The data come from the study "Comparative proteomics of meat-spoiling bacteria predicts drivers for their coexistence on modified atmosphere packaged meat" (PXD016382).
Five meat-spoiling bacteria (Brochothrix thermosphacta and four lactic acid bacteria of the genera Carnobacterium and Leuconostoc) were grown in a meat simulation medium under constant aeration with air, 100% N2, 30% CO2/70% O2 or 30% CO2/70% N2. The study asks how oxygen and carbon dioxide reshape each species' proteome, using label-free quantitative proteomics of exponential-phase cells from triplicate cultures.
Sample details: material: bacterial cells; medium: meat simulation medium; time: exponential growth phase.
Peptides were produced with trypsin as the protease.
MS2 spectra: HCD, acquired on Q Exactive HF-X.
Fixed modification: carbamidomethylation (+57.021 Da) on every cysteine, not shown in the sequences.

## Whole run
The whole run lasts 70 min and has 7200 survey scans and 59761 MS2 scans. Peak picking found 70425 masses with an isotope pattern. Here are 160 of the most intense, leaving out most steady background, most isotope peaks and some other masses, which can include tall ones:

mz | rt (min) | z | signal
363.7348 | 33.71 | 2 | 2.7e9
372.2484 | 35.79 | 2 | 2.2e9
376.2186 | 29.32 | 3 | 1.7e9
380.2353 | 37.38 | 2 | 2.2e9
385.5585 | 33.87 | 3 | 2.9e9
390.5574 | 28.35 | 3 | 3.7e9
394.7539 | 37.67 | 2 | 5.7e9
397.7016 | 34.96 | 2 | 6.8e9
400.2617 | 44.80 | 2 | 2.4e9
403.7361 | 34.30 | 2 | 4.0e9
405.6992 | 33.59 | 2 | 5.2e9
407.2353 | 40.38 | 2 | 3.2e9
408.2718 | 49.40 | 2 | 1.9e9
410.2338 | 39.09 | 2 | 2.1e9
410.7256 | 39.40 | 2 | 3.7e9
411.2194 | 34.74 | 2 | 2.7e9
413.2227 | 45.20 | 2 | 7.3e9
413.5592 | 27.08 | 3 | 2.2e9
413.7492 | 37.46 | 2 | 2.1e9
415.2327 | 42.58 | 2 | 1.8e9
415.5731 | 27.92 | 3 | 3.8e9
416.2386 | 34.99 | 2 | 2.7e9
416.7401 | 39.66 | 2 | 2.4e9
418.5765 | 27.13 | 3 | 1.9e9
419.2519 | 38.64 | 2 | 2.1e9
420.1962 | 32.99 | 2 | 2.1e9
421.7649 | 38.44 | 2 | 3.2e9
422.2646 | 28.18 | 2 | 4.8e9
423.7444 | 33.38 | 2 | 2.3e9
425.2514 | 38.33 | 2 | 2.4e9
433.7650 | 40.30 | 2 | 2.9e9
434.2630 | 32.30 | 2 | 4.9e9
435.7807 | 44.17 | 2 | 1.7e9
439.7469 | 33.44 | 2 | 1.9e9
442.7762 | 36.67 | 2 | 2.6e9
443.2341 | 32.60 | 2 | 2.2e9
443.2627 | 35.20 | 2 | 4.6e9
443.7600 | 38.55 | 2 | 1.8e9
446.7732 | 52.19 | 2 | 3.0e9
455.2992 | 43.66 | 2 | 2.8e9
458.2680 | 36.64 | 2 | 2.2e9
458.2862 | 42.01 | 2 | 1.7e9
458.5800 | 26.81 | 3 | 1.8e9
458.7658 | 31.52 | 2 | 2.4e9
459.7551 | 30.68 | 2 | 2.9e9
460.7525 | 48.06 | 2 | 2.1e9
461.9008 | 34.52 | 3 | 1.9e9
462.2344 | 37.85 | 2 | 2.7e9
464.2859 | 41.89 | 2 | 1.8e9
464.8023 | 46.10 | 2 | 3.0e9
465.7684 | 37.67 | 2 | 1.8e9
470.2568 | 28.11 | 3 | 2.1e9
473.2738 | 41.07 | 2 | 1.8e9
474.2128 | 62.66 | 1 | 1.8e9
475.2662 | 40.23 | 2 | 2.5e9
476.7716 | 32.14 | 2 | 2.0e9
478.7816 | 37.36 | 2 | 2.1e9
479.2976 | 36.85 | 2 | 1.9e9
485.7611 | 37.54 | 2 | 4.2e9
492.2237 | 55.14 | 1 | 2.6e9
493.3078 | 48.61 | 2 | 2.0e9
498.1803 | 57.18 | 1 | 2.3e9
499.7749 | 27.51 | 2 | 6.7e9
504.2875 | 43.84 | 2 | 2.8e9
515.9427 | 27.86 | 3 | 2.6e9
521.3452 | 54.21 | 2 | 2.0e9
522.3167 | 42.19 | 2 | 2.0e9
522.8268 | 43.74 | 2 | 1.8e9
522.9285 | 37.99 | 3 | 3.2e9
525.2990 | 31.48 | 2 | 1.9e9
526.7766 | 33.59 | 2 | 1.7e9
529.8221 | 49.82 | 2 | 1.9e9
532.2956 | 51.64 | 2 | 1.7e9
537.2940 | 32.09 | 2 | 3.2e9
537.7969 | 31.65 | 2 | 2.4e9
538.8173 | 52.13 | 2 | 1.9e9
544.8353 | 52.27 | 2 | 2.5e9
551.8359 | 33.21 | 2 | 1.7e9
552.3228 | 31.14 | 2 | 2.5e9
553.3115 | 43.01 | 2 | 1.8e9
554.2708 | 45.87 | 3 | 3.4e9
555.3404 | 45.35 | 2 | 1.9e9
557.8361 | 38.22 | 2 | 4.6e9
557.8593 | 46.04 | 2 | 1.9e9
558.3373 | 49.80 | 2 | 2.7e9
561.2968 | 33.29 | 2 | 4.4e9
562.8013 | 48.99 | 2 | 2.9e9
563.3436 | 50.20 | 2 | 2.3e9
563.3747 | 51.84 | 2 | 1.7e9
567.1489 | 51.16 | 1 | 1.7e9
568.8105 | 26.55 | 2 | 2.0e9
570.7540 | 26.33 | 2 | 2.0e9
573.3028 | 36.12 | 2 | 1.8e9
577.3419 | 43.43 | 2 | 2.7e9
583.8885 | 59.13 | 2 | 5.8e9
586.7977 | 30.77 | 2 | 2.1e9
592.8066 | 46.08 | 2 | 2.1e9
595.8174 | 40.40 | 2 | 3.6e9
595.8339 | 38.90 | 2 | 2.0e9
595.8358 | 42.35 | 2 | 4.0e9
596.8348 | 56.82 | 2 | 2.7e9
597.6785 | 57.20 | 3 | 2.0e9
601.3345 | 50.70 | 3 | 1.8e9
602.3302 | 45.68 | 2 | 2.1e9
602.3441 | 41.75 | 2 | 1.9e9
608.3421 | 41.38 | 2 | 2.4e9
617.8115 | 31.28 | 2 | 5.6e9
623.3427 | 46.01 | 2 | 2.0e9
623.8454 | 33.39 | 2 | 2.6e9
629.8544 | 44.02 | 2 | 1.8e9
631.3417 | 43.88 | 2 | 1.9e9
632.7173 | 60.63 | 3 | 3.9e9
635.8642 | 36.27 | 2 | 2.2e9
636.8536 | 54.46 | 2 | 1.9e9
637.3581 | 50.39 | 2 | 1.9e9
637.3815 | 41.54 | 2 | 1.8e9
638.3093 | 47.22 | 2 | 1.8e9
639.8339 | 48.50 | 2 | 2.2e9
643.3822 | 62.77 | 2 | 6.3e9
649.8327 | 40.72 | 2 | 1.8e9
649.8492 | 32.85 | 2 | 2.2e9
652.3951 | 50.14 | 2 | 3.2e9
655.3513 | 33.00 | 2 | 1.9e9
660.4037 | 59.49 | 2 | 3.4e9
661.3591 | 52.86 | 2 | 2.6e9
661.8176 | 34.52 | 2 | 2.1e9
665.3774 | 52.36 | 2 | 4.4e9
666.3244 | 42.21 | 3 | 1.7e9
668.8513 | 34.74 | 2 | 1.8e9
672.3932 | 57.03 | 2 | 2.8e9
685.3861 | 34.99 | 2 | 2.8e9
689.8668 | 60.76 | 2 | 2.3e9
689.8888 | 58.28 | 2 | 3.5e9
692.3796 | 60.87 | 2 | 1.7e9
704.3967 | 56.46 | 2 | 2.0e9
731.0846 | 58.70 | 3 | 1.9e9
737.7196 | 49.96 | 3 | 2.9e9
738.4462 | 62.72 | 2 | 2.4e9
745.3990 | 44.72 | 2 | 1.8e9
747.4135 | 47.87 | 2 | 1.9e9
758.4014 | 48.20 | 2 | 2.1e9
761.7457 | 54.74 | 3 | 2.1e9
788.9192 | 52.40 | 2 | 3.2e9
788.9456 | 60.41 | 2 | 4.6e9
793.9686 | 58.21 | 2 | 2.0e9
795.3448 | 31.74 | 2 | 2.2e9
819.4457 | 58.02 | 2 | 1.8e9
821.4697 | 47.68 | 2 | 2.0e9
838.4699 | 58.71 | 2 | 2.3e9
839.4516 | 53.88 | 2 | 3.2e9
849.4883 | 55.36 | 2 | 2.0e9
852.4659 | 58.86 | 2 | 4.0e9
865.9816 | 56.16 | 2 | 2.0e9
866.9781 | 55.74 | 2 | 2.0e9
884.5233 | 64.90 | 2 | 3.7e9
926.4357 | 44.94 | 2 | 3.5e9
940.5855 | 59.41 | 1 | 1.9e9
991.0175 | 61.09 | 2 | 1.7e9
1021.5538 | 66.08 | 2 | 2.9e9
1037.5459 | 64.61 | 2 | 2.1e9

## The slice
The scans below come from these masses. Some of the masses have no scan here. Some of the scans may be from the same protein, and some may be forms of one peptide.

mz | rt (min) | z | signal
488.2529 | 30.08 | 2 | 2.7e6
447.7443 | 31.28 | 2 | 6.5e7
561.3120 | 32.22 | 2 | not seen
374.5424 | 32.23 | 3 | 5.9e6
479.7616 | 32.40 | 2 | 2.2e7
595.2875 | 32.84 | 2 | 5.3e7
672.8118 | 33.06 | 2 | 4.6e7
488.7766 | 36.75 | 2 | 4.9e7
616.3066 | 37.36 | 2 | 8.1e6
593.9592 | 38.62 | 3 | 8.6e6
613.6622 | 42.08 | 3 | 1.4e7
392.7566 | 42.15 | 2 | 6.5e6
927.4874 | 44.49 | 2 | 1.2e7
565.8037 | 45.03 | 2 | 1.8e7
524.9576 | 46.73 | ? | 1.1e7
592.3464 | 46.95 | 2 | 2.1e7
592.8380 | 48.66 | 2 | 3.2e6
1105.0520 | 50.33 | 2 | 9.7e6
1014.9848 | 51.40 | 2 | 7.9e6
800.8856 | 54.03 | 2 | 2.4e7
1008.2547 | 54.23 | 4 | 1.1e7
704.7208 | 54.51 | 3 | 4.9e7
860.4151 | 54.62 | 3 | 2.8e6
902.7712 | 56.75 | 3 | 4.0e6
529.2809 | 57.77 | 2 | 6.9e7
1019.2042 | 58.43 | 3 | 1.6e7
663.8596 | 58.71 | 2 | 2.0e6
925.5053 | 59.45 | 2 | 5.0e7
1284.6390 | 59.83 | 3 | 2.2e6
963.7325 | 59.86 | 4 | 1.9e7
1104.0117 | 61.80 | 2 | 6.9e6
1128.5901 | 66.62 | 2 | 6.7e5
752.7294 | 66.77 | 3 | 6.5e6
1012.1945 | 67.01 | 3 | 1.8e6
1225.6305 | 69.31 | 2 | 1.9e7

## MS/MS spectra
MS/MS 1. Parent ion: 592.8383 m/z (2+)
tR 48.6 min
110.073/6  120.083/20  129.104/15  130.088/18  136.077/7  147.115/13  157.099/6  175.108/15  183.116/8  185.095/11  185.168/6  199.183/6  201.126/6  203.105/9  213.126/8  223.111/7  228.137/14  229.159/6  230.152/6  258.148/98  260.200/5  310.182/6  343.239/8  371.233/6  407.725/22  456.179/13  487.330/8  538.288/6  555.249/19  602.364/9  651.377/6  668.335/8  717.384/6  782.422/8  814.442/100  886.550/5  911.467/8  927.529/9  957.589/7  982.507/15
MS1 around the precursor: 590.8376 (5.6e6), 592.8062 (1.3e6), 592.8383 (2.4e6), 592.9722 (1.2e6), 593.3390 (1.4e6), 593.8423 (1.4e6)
Peaks accounted for:
mz,ion
147.115,y1
260.200,y2
487.330,y5
602.364,y6
717.384,y7
814.442,y8
407.725,y8++
927.529,y9
258.148,b3
371.233,b4
129.104,y1-H2O
130.088,y1-NH3
230.152,a3
343.239,a4
228.137,GAV internal
456.179,PDN(+0.98)GA internal
555.249,PDN(+0.98)GAV internal
Proposed peptide: SGLLPDN(+0.98)GAVIK
Probability correct: 0.98

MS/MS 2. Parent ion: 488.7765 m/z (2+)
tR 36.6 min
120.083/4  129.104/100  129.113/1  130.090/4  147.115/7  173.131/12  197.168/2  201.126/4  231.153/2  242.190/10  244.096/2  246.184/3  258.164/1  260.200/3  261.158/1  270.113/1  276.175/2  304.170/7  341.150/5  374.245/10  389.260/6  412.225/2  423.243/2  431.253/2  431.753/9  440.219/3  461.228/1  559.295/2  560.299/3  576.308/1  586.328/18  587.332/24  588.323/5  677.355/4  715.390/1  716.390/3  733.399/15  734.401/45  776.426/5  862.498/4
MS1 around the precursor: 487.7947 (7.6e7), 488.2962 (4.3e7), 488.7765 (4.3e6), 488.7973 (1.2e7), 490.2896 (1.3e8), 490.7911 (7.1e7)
Peaks accounted for:
mz,ion
147.115,y1
261.158,y3
374.245,y4
576.308,y6
677.355,y7
776.426,y8
201.126,b2
716.390,b7
129.104,y1-H2O
130.090,y1-NH3
173.131,a2
Proposed peptide: SIVTSDLGGK
Probability correct: 0.90

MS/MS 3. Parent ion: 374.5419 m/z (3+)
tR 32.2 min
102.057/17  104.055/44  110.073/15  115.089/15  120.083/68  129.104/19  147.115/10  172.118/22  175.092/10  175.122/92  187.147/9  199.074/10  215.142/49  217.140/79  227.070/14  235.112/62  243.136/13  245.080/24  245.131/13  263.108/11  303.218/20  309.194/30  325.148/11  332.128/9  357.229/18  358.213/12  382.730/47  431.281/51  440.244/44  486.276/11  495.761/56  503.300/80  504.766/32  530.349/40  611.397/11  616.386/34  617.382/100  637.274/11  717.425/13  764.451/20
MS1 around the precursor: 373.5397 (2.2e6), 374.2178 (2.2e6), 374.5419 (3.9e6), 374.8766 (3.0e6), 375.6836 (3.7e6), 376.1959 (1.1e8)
Peaks accounted for:
mz,ion
175.122,y1
303.218,y2
431.281,y3
530.349,y4
617.382,y5
309.194,y5++
764.451,y6
382.730,y6++
440.244,y7++
504.766,y8++
243.136,b2
495.761,y8-H2O++
215.142,a2
227.070,ED-H2O internal
235.112,FS internal
245.080,ED internal
263.108,DF internal
102.057,imm E
120.083,imm F
Proposed peptide: LEDFSVQKR
Probability correct: 0.99

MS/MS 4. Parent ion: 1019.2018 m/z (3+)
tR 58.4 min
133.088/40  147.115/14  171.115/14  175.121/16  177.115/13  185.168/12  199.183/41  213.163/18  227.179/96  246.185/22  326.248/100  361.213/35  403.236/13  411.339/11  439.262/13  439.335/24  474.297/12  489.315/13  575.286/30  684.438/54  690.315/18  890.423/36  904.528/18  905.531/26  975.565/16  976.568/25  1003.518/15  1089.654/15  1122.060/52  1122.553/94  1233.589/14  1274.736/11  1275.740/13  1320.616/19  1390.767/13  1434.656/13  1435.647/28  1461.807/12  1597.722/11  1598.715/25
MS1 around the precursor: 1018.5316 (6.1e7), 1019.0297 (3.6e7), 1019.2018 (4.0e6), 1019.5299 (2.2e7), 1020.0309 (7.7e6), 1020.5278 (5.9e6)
Peaks accounted for: -
Proposed peptide: unidentified

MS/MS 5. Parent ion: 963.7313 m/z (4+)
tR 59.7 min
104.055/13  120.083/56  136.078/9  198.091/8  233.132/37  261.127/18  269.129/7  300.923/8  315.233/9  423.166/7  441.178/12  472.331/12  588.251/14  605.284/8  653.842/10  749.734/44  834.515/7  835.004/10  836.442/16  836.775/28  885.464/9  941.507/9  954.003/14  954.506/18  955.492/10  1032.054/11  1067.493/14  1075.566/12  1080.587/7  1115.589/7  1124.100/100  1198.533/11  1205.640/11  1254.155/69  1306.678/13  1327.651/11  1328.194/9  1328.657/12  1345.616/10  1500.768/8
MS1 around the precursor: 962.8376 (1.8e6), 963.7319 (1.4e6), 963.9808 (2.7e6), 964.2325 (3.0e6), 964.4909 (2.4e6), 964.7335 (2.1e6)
Peaks accounted for:
mz,ion
472.331,y4
1080.587,y10
1306.678,y12
653.842,y12++
1500.768,y14
954.003,y18++
1032.054,y20++
1075.566,y21++
1124.100,y22++
749.734,y22+++
1205.640,y23++
1254.155,y24++
836.442,y24+++
885.464,y25+++
605.284,b7
1067.493,b11
1198.533,b12
1345.616,b13
1115.589,y22-NH3++
198.091,b3-H2O
269.129,b4-H2O
441.178,b6-NH3
588.251,b7-NH3
233.132,PY-CO internal
261.127,PY internal
104.055,imm M
120.083,imm F
136.078,imm Y
836.775,y24+++ isotope
954.506,y18++ isotope
Proposed peptide: GGTAGNFYALDMFPYPSGVGLHVGHPEGYTATDILAR
Probability correct: 0.90

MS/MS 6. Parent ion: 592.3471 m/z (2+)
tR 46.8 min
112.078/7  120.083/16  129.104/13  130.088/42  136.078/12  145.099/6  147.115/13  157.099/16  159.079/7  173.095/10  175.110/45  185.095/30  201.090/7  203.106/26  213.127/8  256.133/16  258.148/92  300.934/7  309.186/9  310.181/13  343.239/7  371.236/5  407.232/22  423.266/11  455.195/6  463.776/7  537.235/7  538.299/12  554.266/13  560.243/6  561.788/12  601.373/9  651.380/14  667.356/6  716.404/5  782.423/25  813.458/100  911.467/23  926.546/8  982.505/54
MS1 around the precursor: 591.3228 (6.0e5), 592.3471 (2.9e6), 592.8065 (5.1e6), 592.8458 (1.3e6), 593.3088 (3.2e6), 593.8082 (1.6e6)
Against scan 1, this peptide measures about 0.98 Da lighter. Shared peaks include that scan's b3, b4 and y1. Shifted by that mass, divided by the ion's charge: that scan's y6 to 601.373, y7 to 716.404, y8 to 813.458, y8++ to 407.232, y9 to 926.546.
Peaks accounted for:
mz,ion
147.115,y1
601.373,y6
716.404,y7
813.458,y8
407.232,y8++
926.546,y9
463.776,y9++
258.148,b3
371.236,b4
129.104,y1-H2O
130.088,y1-NH3
343.239,a4
455.195,PDNGA internal
554.266,PDNGAV internal
Proposed peptide: SGLLPDNGAVIK
Probability correct: 0.90
Likely interfering peptide: TTAEMIDLYK, charge 2, m/z 592.81; its peaks: b2 203.106, y2 310.181, y3 423.266, y5 651.380, y6 782.423, y7 911.467, y8 982.505

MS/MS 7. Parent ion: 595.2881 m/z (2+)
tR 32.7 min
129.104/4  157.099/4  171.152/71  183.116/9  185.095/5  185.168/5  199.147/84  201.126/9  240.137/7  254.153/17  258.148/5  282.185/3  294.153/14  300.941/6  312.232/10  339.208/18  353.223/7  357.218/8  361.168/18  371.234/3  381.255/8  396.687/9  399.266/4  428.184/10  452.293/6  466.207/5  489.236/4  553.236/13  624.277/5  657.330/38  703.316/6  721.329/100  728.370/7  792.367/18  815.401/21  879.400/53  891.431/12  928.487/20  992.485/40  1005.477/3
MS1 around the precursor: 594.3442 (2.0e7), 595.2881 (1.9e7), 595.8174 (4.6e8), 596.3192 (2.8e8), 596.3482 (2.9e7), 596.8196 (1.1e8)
Peaks accounted for:
mz,ion
891.431,y8
1005.477,y9
185.095,b2
129.104,y1-H2O
157.099,a2
Proposed peptide: SPNPENADAFK
Probability correct: 0.60
Also possible: something else (0.40)

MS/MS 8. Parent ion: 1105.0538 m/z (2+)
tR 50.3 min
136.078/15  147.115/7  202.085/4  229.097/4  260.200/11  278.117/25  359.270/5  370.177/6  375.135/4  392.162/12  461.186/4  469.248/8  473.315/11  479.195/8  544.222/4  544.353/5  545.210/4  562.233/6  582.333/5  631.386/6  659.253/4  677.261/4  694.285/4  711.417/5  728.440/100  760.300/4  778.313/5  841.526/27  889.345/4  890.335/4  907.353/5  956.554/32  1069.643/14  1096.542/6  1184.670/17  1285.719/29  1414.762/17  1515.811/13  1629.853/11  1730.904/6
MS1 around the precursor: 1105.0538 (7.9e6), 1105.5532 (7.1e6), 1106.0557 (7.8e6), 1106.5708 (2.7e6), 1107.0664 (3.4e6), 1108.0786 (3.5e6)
Peaks accounted for:
mz,ion
147.115,y1
260.200,y2
359.270,y3
473.315,y4
544.353,y5
631.386,y6
728.440,y7
841.526,y8
956.554,y9
1069.643,y10
1184.670,y11
1285.719,y12
1414.762,y13
1515.811,y14
1629.853,y15
1730.904,y16
278.117,b2
392.162,b3
479.195,b4
694.285,b6
711.417,y7-NH3
375.135,b3-NH3
461.186,b4-H2O
562.233,b5-H2O
677.261,b6-NH3
778.313,b7-NH3
907.353,b8-NH3
1096.542,precursor-NH3++
202.085,NS internal
229.097,NN internal
370.177,PSAN internal
469.248,PSANV internal
582.333,PSANVL internal
136.078,imm Y
Proposed peptide: YNNSTNTETDIDLPSANVLK
Probability correct: 0.99

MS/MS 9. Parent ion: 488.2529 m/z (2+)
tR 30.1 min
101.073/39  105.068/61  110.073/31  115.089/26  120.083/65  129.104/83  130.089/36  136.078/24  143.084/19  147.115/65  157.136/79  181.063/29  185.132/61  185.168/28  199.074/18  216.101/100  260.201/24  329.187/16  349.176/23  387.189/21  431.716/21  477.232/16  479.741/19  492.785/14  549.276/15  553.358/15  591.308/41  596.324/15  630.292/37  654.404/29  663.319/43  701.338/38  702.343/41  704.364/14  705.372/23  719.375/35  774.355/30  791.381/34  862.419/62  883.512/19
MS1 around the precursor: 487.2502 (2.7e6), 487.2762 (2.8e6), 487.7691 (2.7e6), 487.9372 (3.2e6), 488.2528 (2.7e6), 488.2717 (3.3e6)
Peaks accounted for:
mz,ion
147.115,y1
349.176,y3
477.232,y4
663.319,y5
791.381,y6
862.419,y7
431.716,y7++
185.132,b2
129.104,y1-H2O
130.089,y1-NH3
774.355,y6-NH3
387.189,y6-H2O++
157.136,a2
479.741,precursor-NH3++
101.073,imm Q
Proposed peptide: IAQWQSDK
Probability correct: 0.90

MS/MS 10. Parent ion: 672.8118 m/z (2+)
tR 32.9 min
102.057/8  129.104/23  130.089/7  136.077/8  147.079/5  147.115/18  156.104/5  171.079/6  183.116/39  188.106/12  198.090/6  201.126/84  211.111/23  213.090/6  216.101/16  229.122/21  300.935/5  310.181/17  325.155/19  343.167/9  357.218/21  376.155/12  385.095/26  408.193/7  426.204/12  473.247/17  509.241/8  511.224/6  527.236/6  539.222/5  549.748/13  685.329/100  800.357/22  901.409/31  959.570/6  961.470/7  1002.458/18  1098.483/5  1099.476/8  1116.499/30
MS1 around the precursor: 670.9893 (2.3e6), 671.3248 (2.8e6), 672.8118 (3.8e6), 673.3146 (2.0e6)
Peaks accounted for:
mz,ion
147.115,y1
310.181,y2
473.247,y3
685.329,y5
800.357,y6
901.409,y7
1002.458,y8
1116.499,y9
229.122,b2
343.167,b3
129.104,y1-H2O
130.089,y1-NH3
1098.483,y9-H2O
1099.476,y9-NH3
549.748,y9-H2O++
211.111,b2-H2O
325.155,b3-H2O
426.204,b4-H2O
102.057,a1
201.126,a2
188.106,NT-CO internal
198.090,NT-H2O internal
213.090,DP internal
216.101,NT internal
376.155,PDY internal
539.222,PDYY internal
136.077,imm Y
Proposed peptide: EVNTTDPDYYK
Probability correct: 0.99

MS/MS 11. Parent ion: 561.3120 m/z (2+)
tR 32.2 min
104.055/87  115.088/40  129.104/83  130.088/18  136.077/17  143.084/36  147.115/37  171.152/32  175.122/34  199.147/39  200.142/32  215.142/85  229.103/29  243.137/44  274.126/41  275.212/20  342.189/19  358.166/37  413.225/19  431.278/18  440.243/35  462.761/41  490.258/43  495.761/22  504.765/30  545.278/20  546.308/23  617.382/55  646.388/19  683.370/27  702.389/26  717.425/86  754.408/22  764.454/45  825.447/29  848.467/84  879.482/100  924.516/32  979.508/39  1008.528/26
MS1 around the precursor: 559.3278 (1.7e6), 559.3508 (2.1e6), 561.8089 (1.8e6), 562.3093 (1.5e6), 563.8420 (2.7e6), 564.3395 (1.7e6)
The same neutral mass as scan 3, at another charge and at about the same time. The peaks in common include scan 3's b2, y1, y3, y5, y6, y7++ and y8++.
Peaks accounted for:
mz,ion
175.122,y1
431.278,y3
617.382,y5
764.454,y6
879.482,y7
440.243,y7++
1008.528,y8
504.765,y8++
243.137,b2
358.166,b3
495.761,y8-H2O++
215.142,a2
Proposed peptide: LEDFSVQKR
Probability correct: 0.99

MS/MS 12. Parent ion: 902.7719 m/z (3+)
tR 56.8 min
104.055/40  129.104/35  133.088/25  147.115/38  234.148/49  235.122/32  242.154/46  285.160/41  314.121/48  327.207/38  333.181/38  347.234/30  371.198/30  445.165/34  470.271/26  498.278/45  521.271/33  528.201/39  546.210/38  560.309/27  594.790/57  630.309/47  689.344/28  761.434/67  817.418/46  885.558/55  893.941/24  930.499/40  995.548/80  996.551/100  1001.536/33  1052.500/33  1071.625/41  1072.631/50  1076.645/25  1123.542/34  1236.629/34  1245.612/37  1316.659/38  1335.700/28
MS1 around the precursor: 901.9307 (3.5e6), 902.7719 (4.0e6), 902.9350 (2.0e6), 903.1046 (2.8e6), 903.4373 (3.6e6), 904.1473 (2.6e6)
Peaks accounted for:
mz,ion
147.115,y1
333.181,y3
560.309,y5
689.344,y6
817.418,y7
930.499,y8
1001.536,y9
1245.612,y11
1316.659,y12
285.160,b3
521.271,b10++
594.790,b11++
630.309,b12++
129.104,y1-H2O
242.154,GLA internal
371.198,IQE internal
104.055,imm M
Proposed peptide: NGLAKDELEAM(+15.99)AMADEAIQENIADK
Probability correct: 0.99

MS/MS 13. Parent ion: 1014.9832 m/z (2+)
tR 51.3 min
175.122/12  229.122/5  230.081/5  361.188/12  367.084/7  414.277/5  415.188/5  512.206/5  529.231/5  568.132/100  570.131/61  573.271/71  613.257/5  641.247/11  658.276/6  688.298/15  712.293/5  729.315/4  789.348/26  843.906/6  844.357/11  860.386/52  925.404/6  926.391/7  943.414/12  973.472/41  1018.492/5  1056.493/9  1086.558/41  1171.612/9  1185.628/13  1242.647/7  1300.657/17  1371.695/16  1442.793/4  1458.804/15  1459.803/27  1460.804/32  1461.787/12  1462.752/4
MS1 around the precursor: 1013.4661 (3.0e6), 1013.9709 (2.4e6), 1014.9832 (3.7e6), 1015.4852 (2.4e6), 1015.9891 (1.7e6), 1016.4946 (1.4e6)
Peaks accounted for:
mz,ion
175.122,y1
361.188,y3
573.271,y5
688.298,y6
789.348,y7
860.386,y8
973.472,y9
1086.558,y10
1185.628,y11
1300.657,y12
1371.695,y13
415.188,b4
529.231,b5
658.276,b6
729.315,b7
943.414,b9
1056.493,b10
512.206,b5-NH3
641.247,b6-NH3
712.293,b7-NH3
925.404,b9-H2O
926.391,b9-NH3
230.081,DN internal
Proposed peptide: LGEDNEADVLLATDPDADR
Probability correct: 0.99

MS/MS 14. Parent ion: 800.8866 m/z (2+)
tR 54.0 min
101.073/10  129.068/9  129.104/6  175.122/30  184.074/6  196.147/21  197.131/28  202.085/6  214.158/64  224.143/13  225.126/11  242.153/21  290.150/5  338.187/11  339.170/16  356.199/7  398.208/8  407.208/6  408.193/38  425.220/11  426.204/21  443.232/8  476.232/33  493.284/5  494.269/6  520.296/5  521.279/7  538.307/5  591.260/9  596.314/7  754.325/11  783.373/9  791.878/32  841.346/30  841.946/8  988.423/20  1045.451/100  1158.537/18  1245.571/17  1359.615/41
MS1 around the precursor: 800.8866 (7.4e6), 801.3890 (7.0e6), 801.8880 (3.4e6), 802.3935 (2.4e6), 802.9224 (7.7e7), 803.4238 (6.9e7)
Peaks accounted for:
mz,ion
175.122,y1
290.150,y2
476.232,y3
591.260,y4
754.325,y5
988.423,y7
1045.451,y8
1158.537,y9
1245.571,y10
1359.615,y11
242.153,b2
356.199,b3
443.232,b4
224.143,b2-H2O
225.126,b2-NH3
338.187,b3-H2O
339.170,b3-NH3
425.220,b4-H2O
426.204,b4-NH3
538.307,b5-H2O
596.314,b6-NH3
101.073,a1
214.158,a2
791.878,precursor-H2O++
184.074,NS-H2O internal
202.085,NS internal
Proposed peptide: QINSLGFSYDWDR
Probability correct: 0.99

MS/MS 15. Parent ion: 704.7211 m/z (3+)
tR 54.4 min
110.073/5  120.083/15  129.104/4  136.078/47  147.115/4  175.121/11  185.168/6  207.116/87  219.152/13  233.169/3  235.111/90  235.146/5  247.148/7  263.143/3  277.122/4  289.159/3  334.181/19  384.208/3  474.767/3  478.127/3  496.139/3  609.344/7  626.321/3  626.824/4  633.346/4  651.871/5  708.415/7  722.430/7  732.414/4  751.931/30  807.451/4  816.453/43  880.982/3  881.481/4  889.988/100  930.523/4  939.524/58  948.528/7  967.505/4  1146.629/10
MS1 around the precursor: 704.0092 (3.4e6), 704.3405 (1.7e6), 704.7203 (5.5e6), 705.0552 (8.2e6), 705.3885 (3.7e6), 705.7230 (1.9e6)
Peaks accounted for:
mz,ion
175.121,y1
609.344,y5
722.430,y6
948.528,y8
474.767,y8++
1146.629,y10
651.871,y11++
708.415,y12++
751.931,y13++
816.453,y14++
889.988,y15++
939.524,y16++
235.111,b2
334.181,b3
930.523,y8-H2O
807.451,y14-H2O++
880.982,y15-H2O++
881.481,y15-NH3++
207.116,a2
219.152,VF-CO internal
235.146,YV-CO internal
247.148,VF internal
263.143,YV internal
277.122,FE internal
120.083,imm F
136.078,imm Y
Proposed peptide: AYVFESLRPTPELSYAIR
Probability correct: 0.99

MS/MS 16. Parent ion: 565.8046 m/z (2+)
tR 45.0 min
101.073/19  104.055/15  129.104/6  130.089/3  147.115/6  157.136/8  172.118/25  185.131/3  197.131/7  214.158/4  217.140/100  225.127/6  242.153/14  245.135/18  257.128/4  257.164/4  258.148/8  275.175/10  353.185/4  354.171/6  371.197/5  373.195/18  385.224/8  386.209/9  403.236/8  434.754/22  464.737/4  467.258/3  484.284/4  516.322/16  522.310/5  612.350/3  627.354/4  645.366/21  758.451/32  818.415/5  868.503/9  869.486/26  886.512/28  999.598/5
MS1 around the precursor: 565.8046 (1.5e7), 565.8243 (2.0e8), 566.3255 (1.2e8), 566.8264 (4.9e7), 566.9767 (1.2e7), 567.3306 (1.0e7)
Peaks accounted for:
mz,ion
147.115,y1
818.415,y6
185.131,b2
612.350,b5
130.089,y1-NH3
464.737,y7-H2O++
157.136,a2
Proposed peptide: AIQWLEENK
Probability correct: 0.90

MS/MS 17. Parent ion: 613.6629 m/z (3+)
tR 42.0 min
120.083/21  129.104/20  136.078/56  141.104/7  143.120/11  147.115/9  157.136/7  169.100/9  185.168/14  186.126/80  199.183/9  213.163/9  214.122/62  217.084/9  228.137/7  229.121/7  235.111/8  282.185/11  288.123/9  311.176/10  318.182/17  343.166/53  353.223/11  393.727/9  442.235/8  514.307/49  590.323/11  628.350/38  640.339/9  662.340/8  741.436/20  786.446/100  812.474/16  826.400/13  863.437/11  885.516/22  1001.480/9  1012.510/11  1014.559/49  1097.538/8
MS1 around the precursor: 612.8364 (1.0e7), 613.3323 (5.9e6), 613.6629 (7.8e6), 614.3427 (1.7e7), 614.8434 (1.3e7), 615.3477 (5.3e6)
Peaks accounted for:
mz,ion
147.115,y1
318.182,y3
514.307,y5
628.350,y6
741.436,y7
812.474,y8
863.437,b9
1097.538,b11
129.104,y1-H2O
186.126,y2-H2O
311.176,NPV internal
120.083,imm F
136.078,imm Y
Proposed peptide: EKTGAFTGAYAINPVNGK picked at isotope +1
Probability correct: 0.90

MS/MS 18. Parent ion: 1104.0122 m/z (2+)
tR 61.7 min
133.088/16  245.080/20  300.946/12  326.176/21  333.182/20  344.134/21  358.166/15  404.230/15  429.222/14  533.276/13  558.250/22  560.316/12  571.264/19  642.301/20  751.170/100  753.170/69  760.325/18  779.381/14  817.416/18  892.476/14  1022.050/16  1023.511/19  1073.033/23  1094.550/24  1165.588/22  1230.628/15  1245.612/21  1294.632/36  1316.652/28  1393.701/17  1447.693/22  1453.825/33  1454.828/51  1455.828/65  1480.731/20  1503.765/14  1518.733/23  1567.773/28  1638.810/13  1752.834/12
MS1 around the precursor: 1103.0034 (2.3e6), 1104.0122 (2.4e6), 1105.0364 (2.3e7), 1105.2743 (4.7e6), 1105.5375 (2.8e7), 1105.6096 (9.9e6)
Against scan 12, the neutral mass is about 499.28 Da lighter. Shared peaks include scan 12's y3, y5, y7, y11 and y12.
Peaks accounted for:
mz,ion
333.182,y3
560.316,y5
817.416,y7
1245.612,y11
1316.652,y12
1447.693,y13
1518.733,y14
245.080,b2
358.166,b3
558.250,b5
760.325,b7
Proposed peptide: DELEAMAMADEAIQENIADK
Probability correct: 0.90

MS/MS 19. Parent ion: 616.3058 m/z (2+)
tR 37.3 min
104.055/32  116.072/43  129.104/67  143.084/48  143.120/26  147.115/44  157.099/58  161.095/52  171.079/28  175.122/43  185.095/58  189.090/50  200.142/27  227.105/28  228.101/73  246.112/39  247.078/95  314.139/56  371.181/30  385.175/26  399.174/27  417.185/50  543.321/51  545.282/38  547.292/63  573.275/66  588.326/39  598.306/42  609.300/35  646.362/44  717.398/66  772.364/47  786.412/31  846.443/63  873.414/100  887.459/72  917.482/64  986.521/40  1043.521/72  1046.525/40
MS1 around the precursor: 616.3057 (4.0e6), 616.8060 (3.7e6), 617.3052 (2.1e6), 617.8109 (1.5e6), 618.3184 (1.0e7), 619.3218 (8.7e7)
Peaks accounted for:
mz,ion
147.115,y1
609.300,y5
772.364,y6
873.414,y7
1043.521,y9
189.090,b2
246.112,b3
129.104,y1-H2O
171.079,b2-H2O
228.101,b3-H2O
161.095,a2
104.055,imm M
Proposed peptide: STGLTYTETMK
Probability correct: 0.99

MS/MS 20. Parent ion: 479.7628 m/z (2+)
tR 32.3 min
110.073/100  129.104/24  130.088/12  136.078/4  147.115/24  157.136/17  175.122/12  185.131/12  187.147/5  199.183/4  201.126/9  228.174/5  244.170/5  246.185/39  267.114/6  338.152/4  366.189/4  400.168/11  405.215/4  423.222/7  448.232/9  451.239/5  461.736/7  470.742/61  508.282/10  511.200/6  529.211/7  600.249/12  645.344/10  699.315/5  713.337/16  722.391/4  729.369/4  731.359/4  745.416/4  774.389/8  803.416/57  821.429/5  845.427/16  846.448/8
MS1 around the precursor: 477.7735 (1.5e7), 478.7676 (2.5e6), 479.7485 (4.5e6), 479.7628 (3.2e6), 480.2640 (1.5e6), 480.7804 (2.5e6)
Peaks accounted for:
mz,ion
147.115,y1
246.185,y2
508.282,y4
645.344,y5
774.389,y6
845.427,y7
423.222,y7++
185.131,b2
451.239,b4
713.337,b6
129.104,y1-H2O
130.088,y1-NH3
228.174,y2-H2O
157.136,a2
267.114,EH internal
338.152,AEH internal
400.168,HFD internal
529.211,EHFD internal
110.073,imm H
Proposed peptide: IAEHFDVK
Probability correct: 0.99

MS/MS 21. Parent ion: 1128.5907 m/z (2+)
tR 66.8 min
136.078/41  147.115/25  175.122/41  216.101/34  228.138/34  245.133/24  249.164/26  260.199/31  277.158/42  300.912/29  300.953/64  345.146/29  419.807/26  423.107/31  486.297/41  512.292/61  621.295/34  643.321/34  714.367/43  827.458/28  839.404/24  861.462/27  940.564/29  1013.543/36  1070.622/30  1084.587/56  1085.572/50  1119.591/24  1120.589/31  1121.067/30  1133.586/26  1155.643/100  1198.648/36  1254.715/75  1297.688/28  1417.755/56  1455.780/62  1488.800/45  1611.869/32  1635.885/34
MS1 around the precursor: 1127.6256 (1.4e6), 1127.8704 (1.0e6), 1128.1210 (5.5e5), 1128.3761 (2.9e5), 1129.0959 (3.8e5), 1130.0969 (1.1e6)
Peaks accounted for:
mz,ion
147.115,y1
260.199,y2
512.292,y4
643.321,y5
714.367,y6
827.458,y7
1013.543,y9
1084.587,y10
1155.643,y11
1254.715,y12
1417.755,y13
1488.800,y14
1635.885,y15
277.158,b2
621.295,b5
839.404,b7
249.164,a2
1119.591,precursor-H2O++
345.146,SQE internal
136.078,imm Y
Proposed peptide: YLSQEFAYVAASVLAMHDIK
Probability correct: 0.99

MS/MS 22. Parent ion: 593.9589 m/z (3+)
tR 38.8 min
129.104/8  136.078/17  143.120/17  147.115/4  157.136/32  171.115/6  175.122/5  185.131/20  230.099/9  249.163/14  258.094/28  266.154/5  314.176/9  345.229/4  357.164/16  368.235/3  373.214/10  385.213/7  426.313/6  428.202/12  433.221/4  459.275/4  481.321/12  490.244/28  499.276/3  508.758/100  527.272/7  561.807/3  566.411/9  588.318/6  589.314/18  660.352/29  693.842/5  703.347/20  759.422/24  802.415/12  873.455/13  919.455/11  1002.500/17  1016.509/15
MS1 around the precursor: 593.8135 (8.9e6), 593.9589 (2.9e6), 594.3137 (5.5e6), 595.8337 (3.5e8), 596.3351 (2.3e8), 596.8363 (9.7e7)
Peaks accounted for:
mz,ion
147.115,y1
373.214,y3
693.842,y12++
249.163,a2
136.078,imm Y
Proposed peptide: YIDPDNKEMLADPEK picked at isotope +2
Probability correct: 0.40
Also possible: something else (0.60)

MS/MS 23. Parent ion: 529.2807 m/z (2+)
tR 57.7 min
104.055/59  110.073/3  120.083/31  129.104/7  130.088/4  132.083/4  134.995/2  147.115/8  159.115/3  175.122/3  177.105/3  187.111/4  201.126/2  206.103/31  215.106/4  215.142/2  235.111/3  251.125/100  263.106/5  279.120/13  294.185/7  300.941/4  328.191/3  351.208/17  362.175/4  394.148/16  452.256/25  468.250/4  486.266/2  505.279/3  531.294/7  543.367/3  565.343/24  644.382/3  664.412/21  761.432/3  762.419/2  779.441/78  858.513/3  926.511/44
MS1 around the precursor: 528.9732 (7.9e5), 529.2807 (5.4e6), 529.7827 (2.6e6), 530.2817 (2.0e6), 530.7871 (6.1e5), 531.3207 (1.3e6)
Peaks accounted for:
mz,ion
147.115,y1
294.185,y2
351.208,y3
452.256,y4
565.343,y5
664.412,y6
779.441,y7
926.511,y8
279.120,b2
394.148,b3
129.104,y1-H2O
130.088,y1-NH3
761.432,y7-H2O
762.419,y7-NH3
251.125,a2
187.111,DV-CO internal
215.106,DV internal
215.142,LT internal
235.111,FD-CO internal
263.106,FD internal
328.191,DVL internal
362.175,FDV internal
104.055,imm M
120.083,imm F
Proposed peptide: MFDVLTGFK
Probability correct: 0.99

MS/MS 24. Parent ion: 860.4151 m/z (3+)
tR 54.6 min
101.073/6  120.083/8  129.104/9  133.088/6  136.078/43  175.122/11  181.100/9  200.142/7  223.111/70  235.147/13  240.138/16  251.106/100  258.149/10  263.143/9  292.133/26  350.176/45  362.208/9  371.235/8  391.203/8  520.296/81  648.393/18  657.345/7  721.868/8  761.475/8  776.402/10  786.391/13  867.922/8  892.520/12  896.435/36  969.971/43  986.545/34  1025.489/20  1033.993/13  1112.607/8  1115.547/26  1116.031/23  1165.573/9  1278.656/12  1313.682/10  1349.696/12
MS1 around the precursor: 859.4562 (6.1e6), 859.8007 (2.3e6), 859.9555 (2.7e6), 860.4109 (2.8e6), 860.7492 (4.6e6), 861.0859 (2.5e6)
Peaks accounted for:
mz,ion
175.122,y1
520.296,y4
648.393,y5
761.475,y6
892.520,y7
1112.607,y9
1313.682,y11
657.345,y11++
721.868,y12++
786.391,y13++
867.922,y14++
896.435,y15++
969.971,y16++
1033.993,y17++
251.106,b2
350.176,b3
1025.489,y17-NH3++
223.111,a2
235.147,YV-CO internal
263.143,YV internal
292.133,YQ internal
391.203,VYQ internal
101.073,imm Q
120.083,imm F
136.078,imm Y
Proposed peptide: SYVYQFGYEESNGYMLKPFTR
Probability correct: 0.99

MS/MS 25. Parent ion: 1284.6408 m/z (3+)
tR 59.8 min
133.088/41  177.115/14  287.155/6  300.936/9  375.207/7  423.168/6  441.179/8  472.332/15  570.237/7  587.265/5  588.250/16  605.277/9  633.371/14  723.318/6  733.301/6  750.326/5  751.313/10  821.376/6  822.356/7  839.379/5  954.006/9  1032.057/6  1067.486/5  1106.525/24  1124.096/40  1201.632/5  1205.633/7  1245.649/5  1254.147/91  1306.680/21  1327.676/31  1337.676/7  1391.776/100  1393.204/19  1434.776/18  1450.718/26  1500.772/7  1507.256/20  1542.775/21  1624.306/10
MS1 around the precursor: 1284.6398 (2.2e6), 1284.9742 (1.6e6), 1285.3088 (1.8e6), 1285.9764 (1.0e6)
Same neutral mass as scan 5, at another charge and at about the same time. Shared peaks include that scan's y4, y12, y14, y18++, y20++, y22++, y23++ and y24++.
Peaks accounted for:
mz,ion
472.332,y4
1306.680,y12
1500.772,y14
954.006,y18++
1032.057,y20++
1124.096,y22++
1205.633,y23++
1254.147,y24++
1327.676,y25++
1393.204,y26++
1450.718,y27++
1507.256,y28++
1542.775,y29++
1624.306,y30++
605.277,b7
839.379,b9
1067.486,b11
1245.649,y24-NH3++
441.179,b6-NH3
587.265,b7-H2O
588.250,b7-NH3
750.326,b8-H2O
751.313,b8-NH3
821.376,b9-H2O
822.356,b9-NH3
Proposed peptide: GGTAGNFYALDMFPYPSGVGLHVGHPEGYTATDILAR
Probability correct: 0.90

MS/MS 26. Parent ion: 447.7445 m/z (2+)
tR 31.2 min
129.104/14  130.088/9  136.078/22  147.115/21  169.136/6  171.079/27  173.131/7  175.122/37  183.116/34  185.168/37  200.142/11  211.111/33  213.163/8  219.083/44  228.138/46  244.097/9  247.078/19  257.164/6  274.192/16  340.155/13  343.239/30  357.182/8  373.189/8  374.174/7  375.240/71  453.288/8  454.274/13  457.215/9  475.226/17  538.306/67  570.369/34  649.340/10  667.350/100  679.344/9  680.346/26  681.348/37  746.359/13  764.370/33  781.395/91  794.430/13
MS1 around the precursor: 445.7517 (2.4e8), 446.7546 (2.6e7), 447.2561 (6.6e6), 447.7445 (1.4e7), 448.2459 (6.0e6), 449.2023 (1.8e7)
Peaks accounted for:
mz,ion
175.122,y1
274.192,y2
375.240,y3
538.306,y4
667.350,y5
781.395,y6
228.138,b2
357.182,b3
257.164,y2-NH3
649.340,y5-H2O
764.370,y6-NH3
211.111,b2-NH3
340.155,b3-NH3
200.142,a2
244.097,NE internal
136.078,imm Y
Proposed peptide: LNEYTVR
Probability correct: 0.99

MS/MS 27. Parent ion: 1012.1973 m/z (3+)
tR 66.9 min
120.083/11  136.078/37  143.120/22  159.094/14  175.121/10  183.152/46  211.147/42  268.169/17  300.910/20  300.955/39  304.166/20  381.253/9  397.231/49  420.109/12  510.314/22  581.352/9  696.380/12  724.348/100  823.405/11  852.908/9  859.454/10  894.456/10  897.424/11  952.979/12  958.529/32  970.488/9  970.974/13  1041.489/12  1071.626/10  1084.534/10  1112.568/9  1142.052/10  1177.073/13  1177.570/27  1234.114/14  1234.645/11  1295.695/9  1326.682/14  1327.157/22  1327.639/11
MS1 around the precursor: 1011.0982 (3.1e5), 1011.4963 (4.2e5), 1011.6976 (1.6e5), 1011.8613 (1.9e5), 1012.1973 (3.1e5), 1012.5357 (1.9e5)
Peaks accounted for:
mz,ion
175.121,y1
304.166,y2
724.348,y6
823.405,y7
894.456,y8
1041.489,y9
852.908,y16++
952.979,y18++
1177.073,y22++
268.169,b3
381.253,b4
143.120,a2
397.231,PIW internal
510.314,PIWI internal
581.352,PIWIA internal
696.380,PIWIAD internal
136.078,imm Y
159.094,imm W
1177.570,y22++ isotope
Proposed peptide: AVPIWIADYVLSTYGTGAIM(+15.99)AVPAHDER picked at isotope +2
Probability correct: 0.90

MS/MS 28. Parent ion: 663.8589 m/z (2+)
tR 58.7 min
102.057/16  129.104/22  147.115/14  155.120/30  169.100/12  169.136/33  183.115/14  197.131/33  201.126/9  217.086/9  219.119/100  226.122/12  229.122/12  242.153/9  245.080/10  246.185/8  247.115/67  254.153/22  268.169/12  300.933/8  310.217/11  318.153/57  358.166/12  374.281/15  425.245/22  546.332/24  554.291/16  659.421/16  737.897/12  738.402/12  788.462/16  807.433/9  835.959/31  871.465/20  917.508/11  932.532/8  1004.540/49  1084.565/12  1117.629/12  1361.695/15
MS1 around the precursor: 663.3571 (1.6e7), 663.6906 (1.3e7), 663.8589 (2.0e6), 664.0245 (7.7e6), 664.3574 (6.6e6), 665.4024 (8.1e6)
Peaks accounted for: -
Proposed peptide: unassigned

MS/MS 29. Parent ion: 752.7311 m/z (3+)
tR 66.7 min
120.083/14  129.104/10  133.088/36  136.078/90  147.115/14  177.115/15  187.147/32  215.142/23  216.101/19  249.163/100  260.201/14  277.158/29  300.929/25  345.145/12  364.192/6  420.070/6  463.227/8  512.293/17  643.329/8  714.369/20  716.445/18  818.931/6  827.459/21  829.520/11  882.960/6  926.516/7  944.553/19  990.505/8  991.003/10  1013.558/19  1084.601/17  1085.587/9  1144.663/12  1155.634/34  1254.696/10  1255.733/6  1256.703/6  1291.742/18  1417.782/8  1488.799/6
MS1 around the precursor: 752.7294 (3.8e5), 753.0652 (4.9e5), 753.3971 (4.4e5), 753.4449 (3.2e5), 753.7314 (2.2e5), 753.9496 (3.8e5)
Same neutral mass as scan 21, at another charge and at about the same time. Recurring here: scan 21's y6, y7, y9, y10, y11, y12, y13 and y14.
Peaks accounted for:
mz,ion
147.115,y1
260.201,y2
512.293,y4
643.329,y5
714.369,y6
827.459,y7
926.516,y8
1013.558,y9
1084.601,y10
1155.634,y11
1254.696,y12
1417.782,y13
1488.799,y14
882.960,y16++
990.505,y18++
277.158,b2
364.192,b3
129.104,y1-H2O
249.163,a2
216.101,SQ internal
345.145,SQE internal
120.083,imm F
136.078,imm Y
991.003,y18++ isotope
Proposed peptide: YLSQEFAYVAASVLAMHDIK
Probability correct: 0.99

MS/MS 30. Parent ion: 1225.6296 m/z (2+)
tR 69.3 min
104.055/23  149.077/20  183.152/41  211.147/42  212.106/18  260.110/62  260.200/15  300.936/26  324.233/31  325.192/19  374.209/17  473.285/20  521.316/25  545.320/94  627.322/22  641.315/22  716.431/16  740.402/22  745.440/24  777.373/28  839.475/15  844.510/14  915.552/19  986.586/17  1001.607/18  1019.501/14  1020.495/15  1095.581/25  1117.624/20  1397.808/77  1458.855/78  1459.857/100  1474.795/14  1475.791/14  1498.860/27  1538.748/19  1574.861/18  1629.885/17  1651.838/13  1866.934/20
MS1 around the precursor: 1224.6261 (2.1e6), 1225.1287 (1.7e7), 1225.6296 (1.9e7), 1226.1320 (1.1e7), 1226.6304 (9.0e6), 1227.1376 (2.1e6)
Peaks accounted for:
mz,ion
716.431,y6
1001.607,y9
1397.808,y13
1498.860,y14
1629.885,y15
104.055,imm M
Proposed peptide: VYGEDGAQMTPEAVATIVEELVK picked at isotope +1
Probability correct: 0.60
Also possible: something else (0.40)

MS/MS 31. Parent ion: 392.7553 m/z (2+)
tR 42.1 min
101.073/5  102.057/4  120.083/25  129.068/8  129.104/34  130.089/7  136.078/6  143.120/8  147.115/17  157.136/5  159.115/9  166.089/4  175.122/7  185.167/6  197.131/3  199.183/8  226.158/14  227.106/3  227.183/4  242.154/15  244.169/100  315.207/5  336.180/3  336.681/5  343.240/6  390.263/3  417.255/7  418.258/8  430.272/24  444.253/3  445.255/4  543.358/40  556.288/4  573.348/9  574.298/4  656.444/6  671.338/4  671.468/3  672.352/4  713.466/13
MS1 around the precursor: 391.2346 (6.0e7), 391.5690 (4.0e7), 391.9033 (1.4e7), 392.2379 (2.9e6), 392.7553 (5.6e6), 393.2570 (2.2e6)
Peaks accounted for:
mz,ion
147.115,y1
244.169,y2
343.240,y3
430.272,y4
543.358,y5
656.444,y6
713.466,y7
129.068,b2
242.154,b3
129.104,y1-H2O
130.089,y1-NH3
226.158,y2-H2O
101.073,a2
197.131,VP internal
Proposed peptide: AGILSVPK
Probability correct: 0.99

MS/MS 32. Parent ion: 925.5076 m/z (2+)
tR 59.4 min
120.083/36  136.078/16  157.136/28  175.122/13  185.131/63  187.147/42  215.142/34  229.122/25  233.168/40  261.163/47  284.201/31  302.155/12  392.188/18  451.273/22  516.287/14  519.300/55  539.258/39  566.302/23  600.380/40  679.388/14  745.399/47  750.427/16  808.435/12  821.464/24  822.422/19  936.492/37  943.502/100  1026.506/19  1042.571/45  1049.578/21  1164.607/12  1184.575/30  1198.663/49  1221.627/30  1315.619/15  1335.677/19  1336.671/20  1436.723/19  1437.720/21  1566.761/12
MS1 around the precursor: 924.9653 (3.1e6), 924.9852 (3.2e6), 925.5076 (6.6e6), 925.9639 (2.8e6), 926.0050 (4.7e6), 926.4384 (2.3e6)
Peaks accounted for:
mz,ion
519.300,y4
745.399,y6
943.502,y8
1042.571,y9
1198.663,y11
261.163,b2
539.258,b4
808.435,b7
233.168,a2
229.122,DI internal
392.188,LYD internal
120.083,imm F
136.078,imm Y
Proposed peptide: FLYDIGVVPTPEPFQK
Probability correct: 0.90
Likely interfering peptide: ALVETNGDIDAAIDYLR, charge 2, m/z 924.98; its peaks: y1 175.122, b2 185.131, b3 284.201, y3 451.273, y4 566.302, y5 679.388, y6 750.427, y7 821.464, y8 936.492, y9 1049.578, y10 1164.607, y11 1221.627, y12 1335.677, y13 1436.723

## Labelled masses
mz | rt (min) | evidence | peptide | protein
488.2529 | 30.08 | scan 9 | IAQWQSDK | Phosphoglucomutase (A0A1D2L4F6)
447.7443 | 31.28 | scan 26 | LNEYTVR | Phosphoglucomutase (A0A1D2L4F6)
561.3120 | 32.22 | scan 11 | LEDFSVQKR | Phosphoglucomutase (A0A1D2L4F6)
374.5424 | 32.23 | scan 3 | LEDFSVQKR | Phosphoglucomutase (A0A1D2L4F6)
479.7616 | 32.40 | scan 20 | IAEHFDVK | Phosphoglucomutase (A0A1D2L4F6)
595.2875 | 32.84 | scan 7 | SPNPENADAFK (uncertain) | Phosphoglucomutase (A0A1D2L4F6), if the peptide is right
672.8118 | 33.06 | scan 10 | EVNTTDPDYYK | leuS
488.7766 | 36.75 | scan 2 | SIVTSDLGGK | Phosphoglucomutase (A0A1D2L4F6)
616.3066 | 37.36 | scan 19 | STGLTYTETMK | glnM
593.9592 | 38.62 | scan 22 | YIDPDNKEMLADPEK picked at isotope +2 (only a guess) | leuS, if the peptide is right
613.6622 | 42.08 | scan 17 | EKTGAFTGAYAINPVNGK picked at isotope +1 | leuS
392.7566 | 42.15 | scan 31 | AGILSVPK | glnM
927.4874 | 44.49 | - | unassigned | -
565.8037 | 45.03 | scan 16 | AIQWLEENK | leuS
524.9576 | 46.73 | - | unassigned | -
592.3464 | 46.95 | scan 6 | SGLLPDNGAVIK | Phosphoglucomutase (A0A1D2L4F6)
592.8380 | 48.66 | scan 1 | SGLLPDN(+0.98)GAVIK | Phosphoglucomutase (A0A1D2L4F6)
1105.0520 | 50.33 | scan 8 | YNNSTNTETDIDLPSANVLK | Phosphoglucomutase (A0A1D2L4F6)
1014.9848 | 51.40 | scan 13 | LGEDNEADVLLATDPDADR | Phosphoglucomutase (A0A1D2L4F6)
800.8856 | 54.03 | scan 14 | QINSLGFSYDWDR | leuS
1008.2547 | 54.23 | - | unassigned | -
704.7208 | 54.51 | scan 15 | AYVFESLRPTPELSYAIR | Phosphoglucomutase (A0A1D2L4F6)
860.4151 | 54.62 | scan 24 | SYVYQFGYEESNGYMLKPFTR | Phosphoglucomutase (A0A1D2L4F6)
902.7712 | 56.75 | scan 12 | NGLAKDELEAM(+15.99)AMADEAIQENIADK | leuS
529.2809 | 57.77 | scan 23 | MFDVLTGFK | Phosphoglucomutase (A0A1D2L4F6)
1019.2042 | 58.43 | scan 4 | unassigned | -
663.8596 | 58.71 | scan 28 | unassigned | -
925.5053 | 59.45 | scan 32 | FLYDIGVVPTPEPFQK | leuS
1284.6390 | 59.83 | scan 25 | GGTAGNFYALDMFPYPSGVGLHVGHPEGYTATDILAR | leuS
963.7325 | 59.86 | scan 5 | GGTAGNFYALDMFPYPSGVGLHVGHPEGYTATDILAR | leuS
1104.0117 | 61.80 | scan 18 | DELEAMAMADEAIQENIADK | leuS
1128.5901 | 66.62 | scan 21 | YLSQEFAYVAASVLAMHDIK | Phosphoglucomutase (A0A1D2L4F6)
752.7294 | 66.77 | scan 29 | YLSQEFAYVAASVLAMHDIK | Phosphoglucomutase (A0A1D2L4F6)
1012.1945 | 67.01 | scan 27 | AVPIWIADYVLSTYGTGAIM(+15.99)AVPAHDER picked at isotope +2 | leuS
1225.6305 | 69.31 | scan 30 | VYGEDGAQMTPEAVATIVEELVK picked at isotope +1 (uncertain) | Phosphoglucomutase (A0A1D2L4F6), if the peptide is right

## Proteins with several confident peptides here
- Scans 1, 2, 3, 6, 8, 9, 11, 13, 15, 20, 21, 23, 24, 26 and 29: 12 peptides of Phosphoglucomutase (CNY62_01030, A0A1D2L4F6). These scans cover residues 60-66, 96-133, 293-311, 346-384, 390-418 and 498-526 of its 576 residues. Scans 7 and 30 may belong here too.
- Scans 5, 10, 12, 14, 16, 17, 18, 25, 27 and 32: 9 peptides of Leucine--tRNA ligase (leuS, A0A1D2L472). These scans cover residues 27-63, 110-133, 299-344, 394-402, 547-562 and 763-787 of its 805 residues. Scan 22 may belong here too.
- Scans 19 and 31: 2 peptides of Amino acid ABC transporter permease (glnM, A0A1D2LU45). These scans cover residues 106-113 and 121-131 of its 215 residues.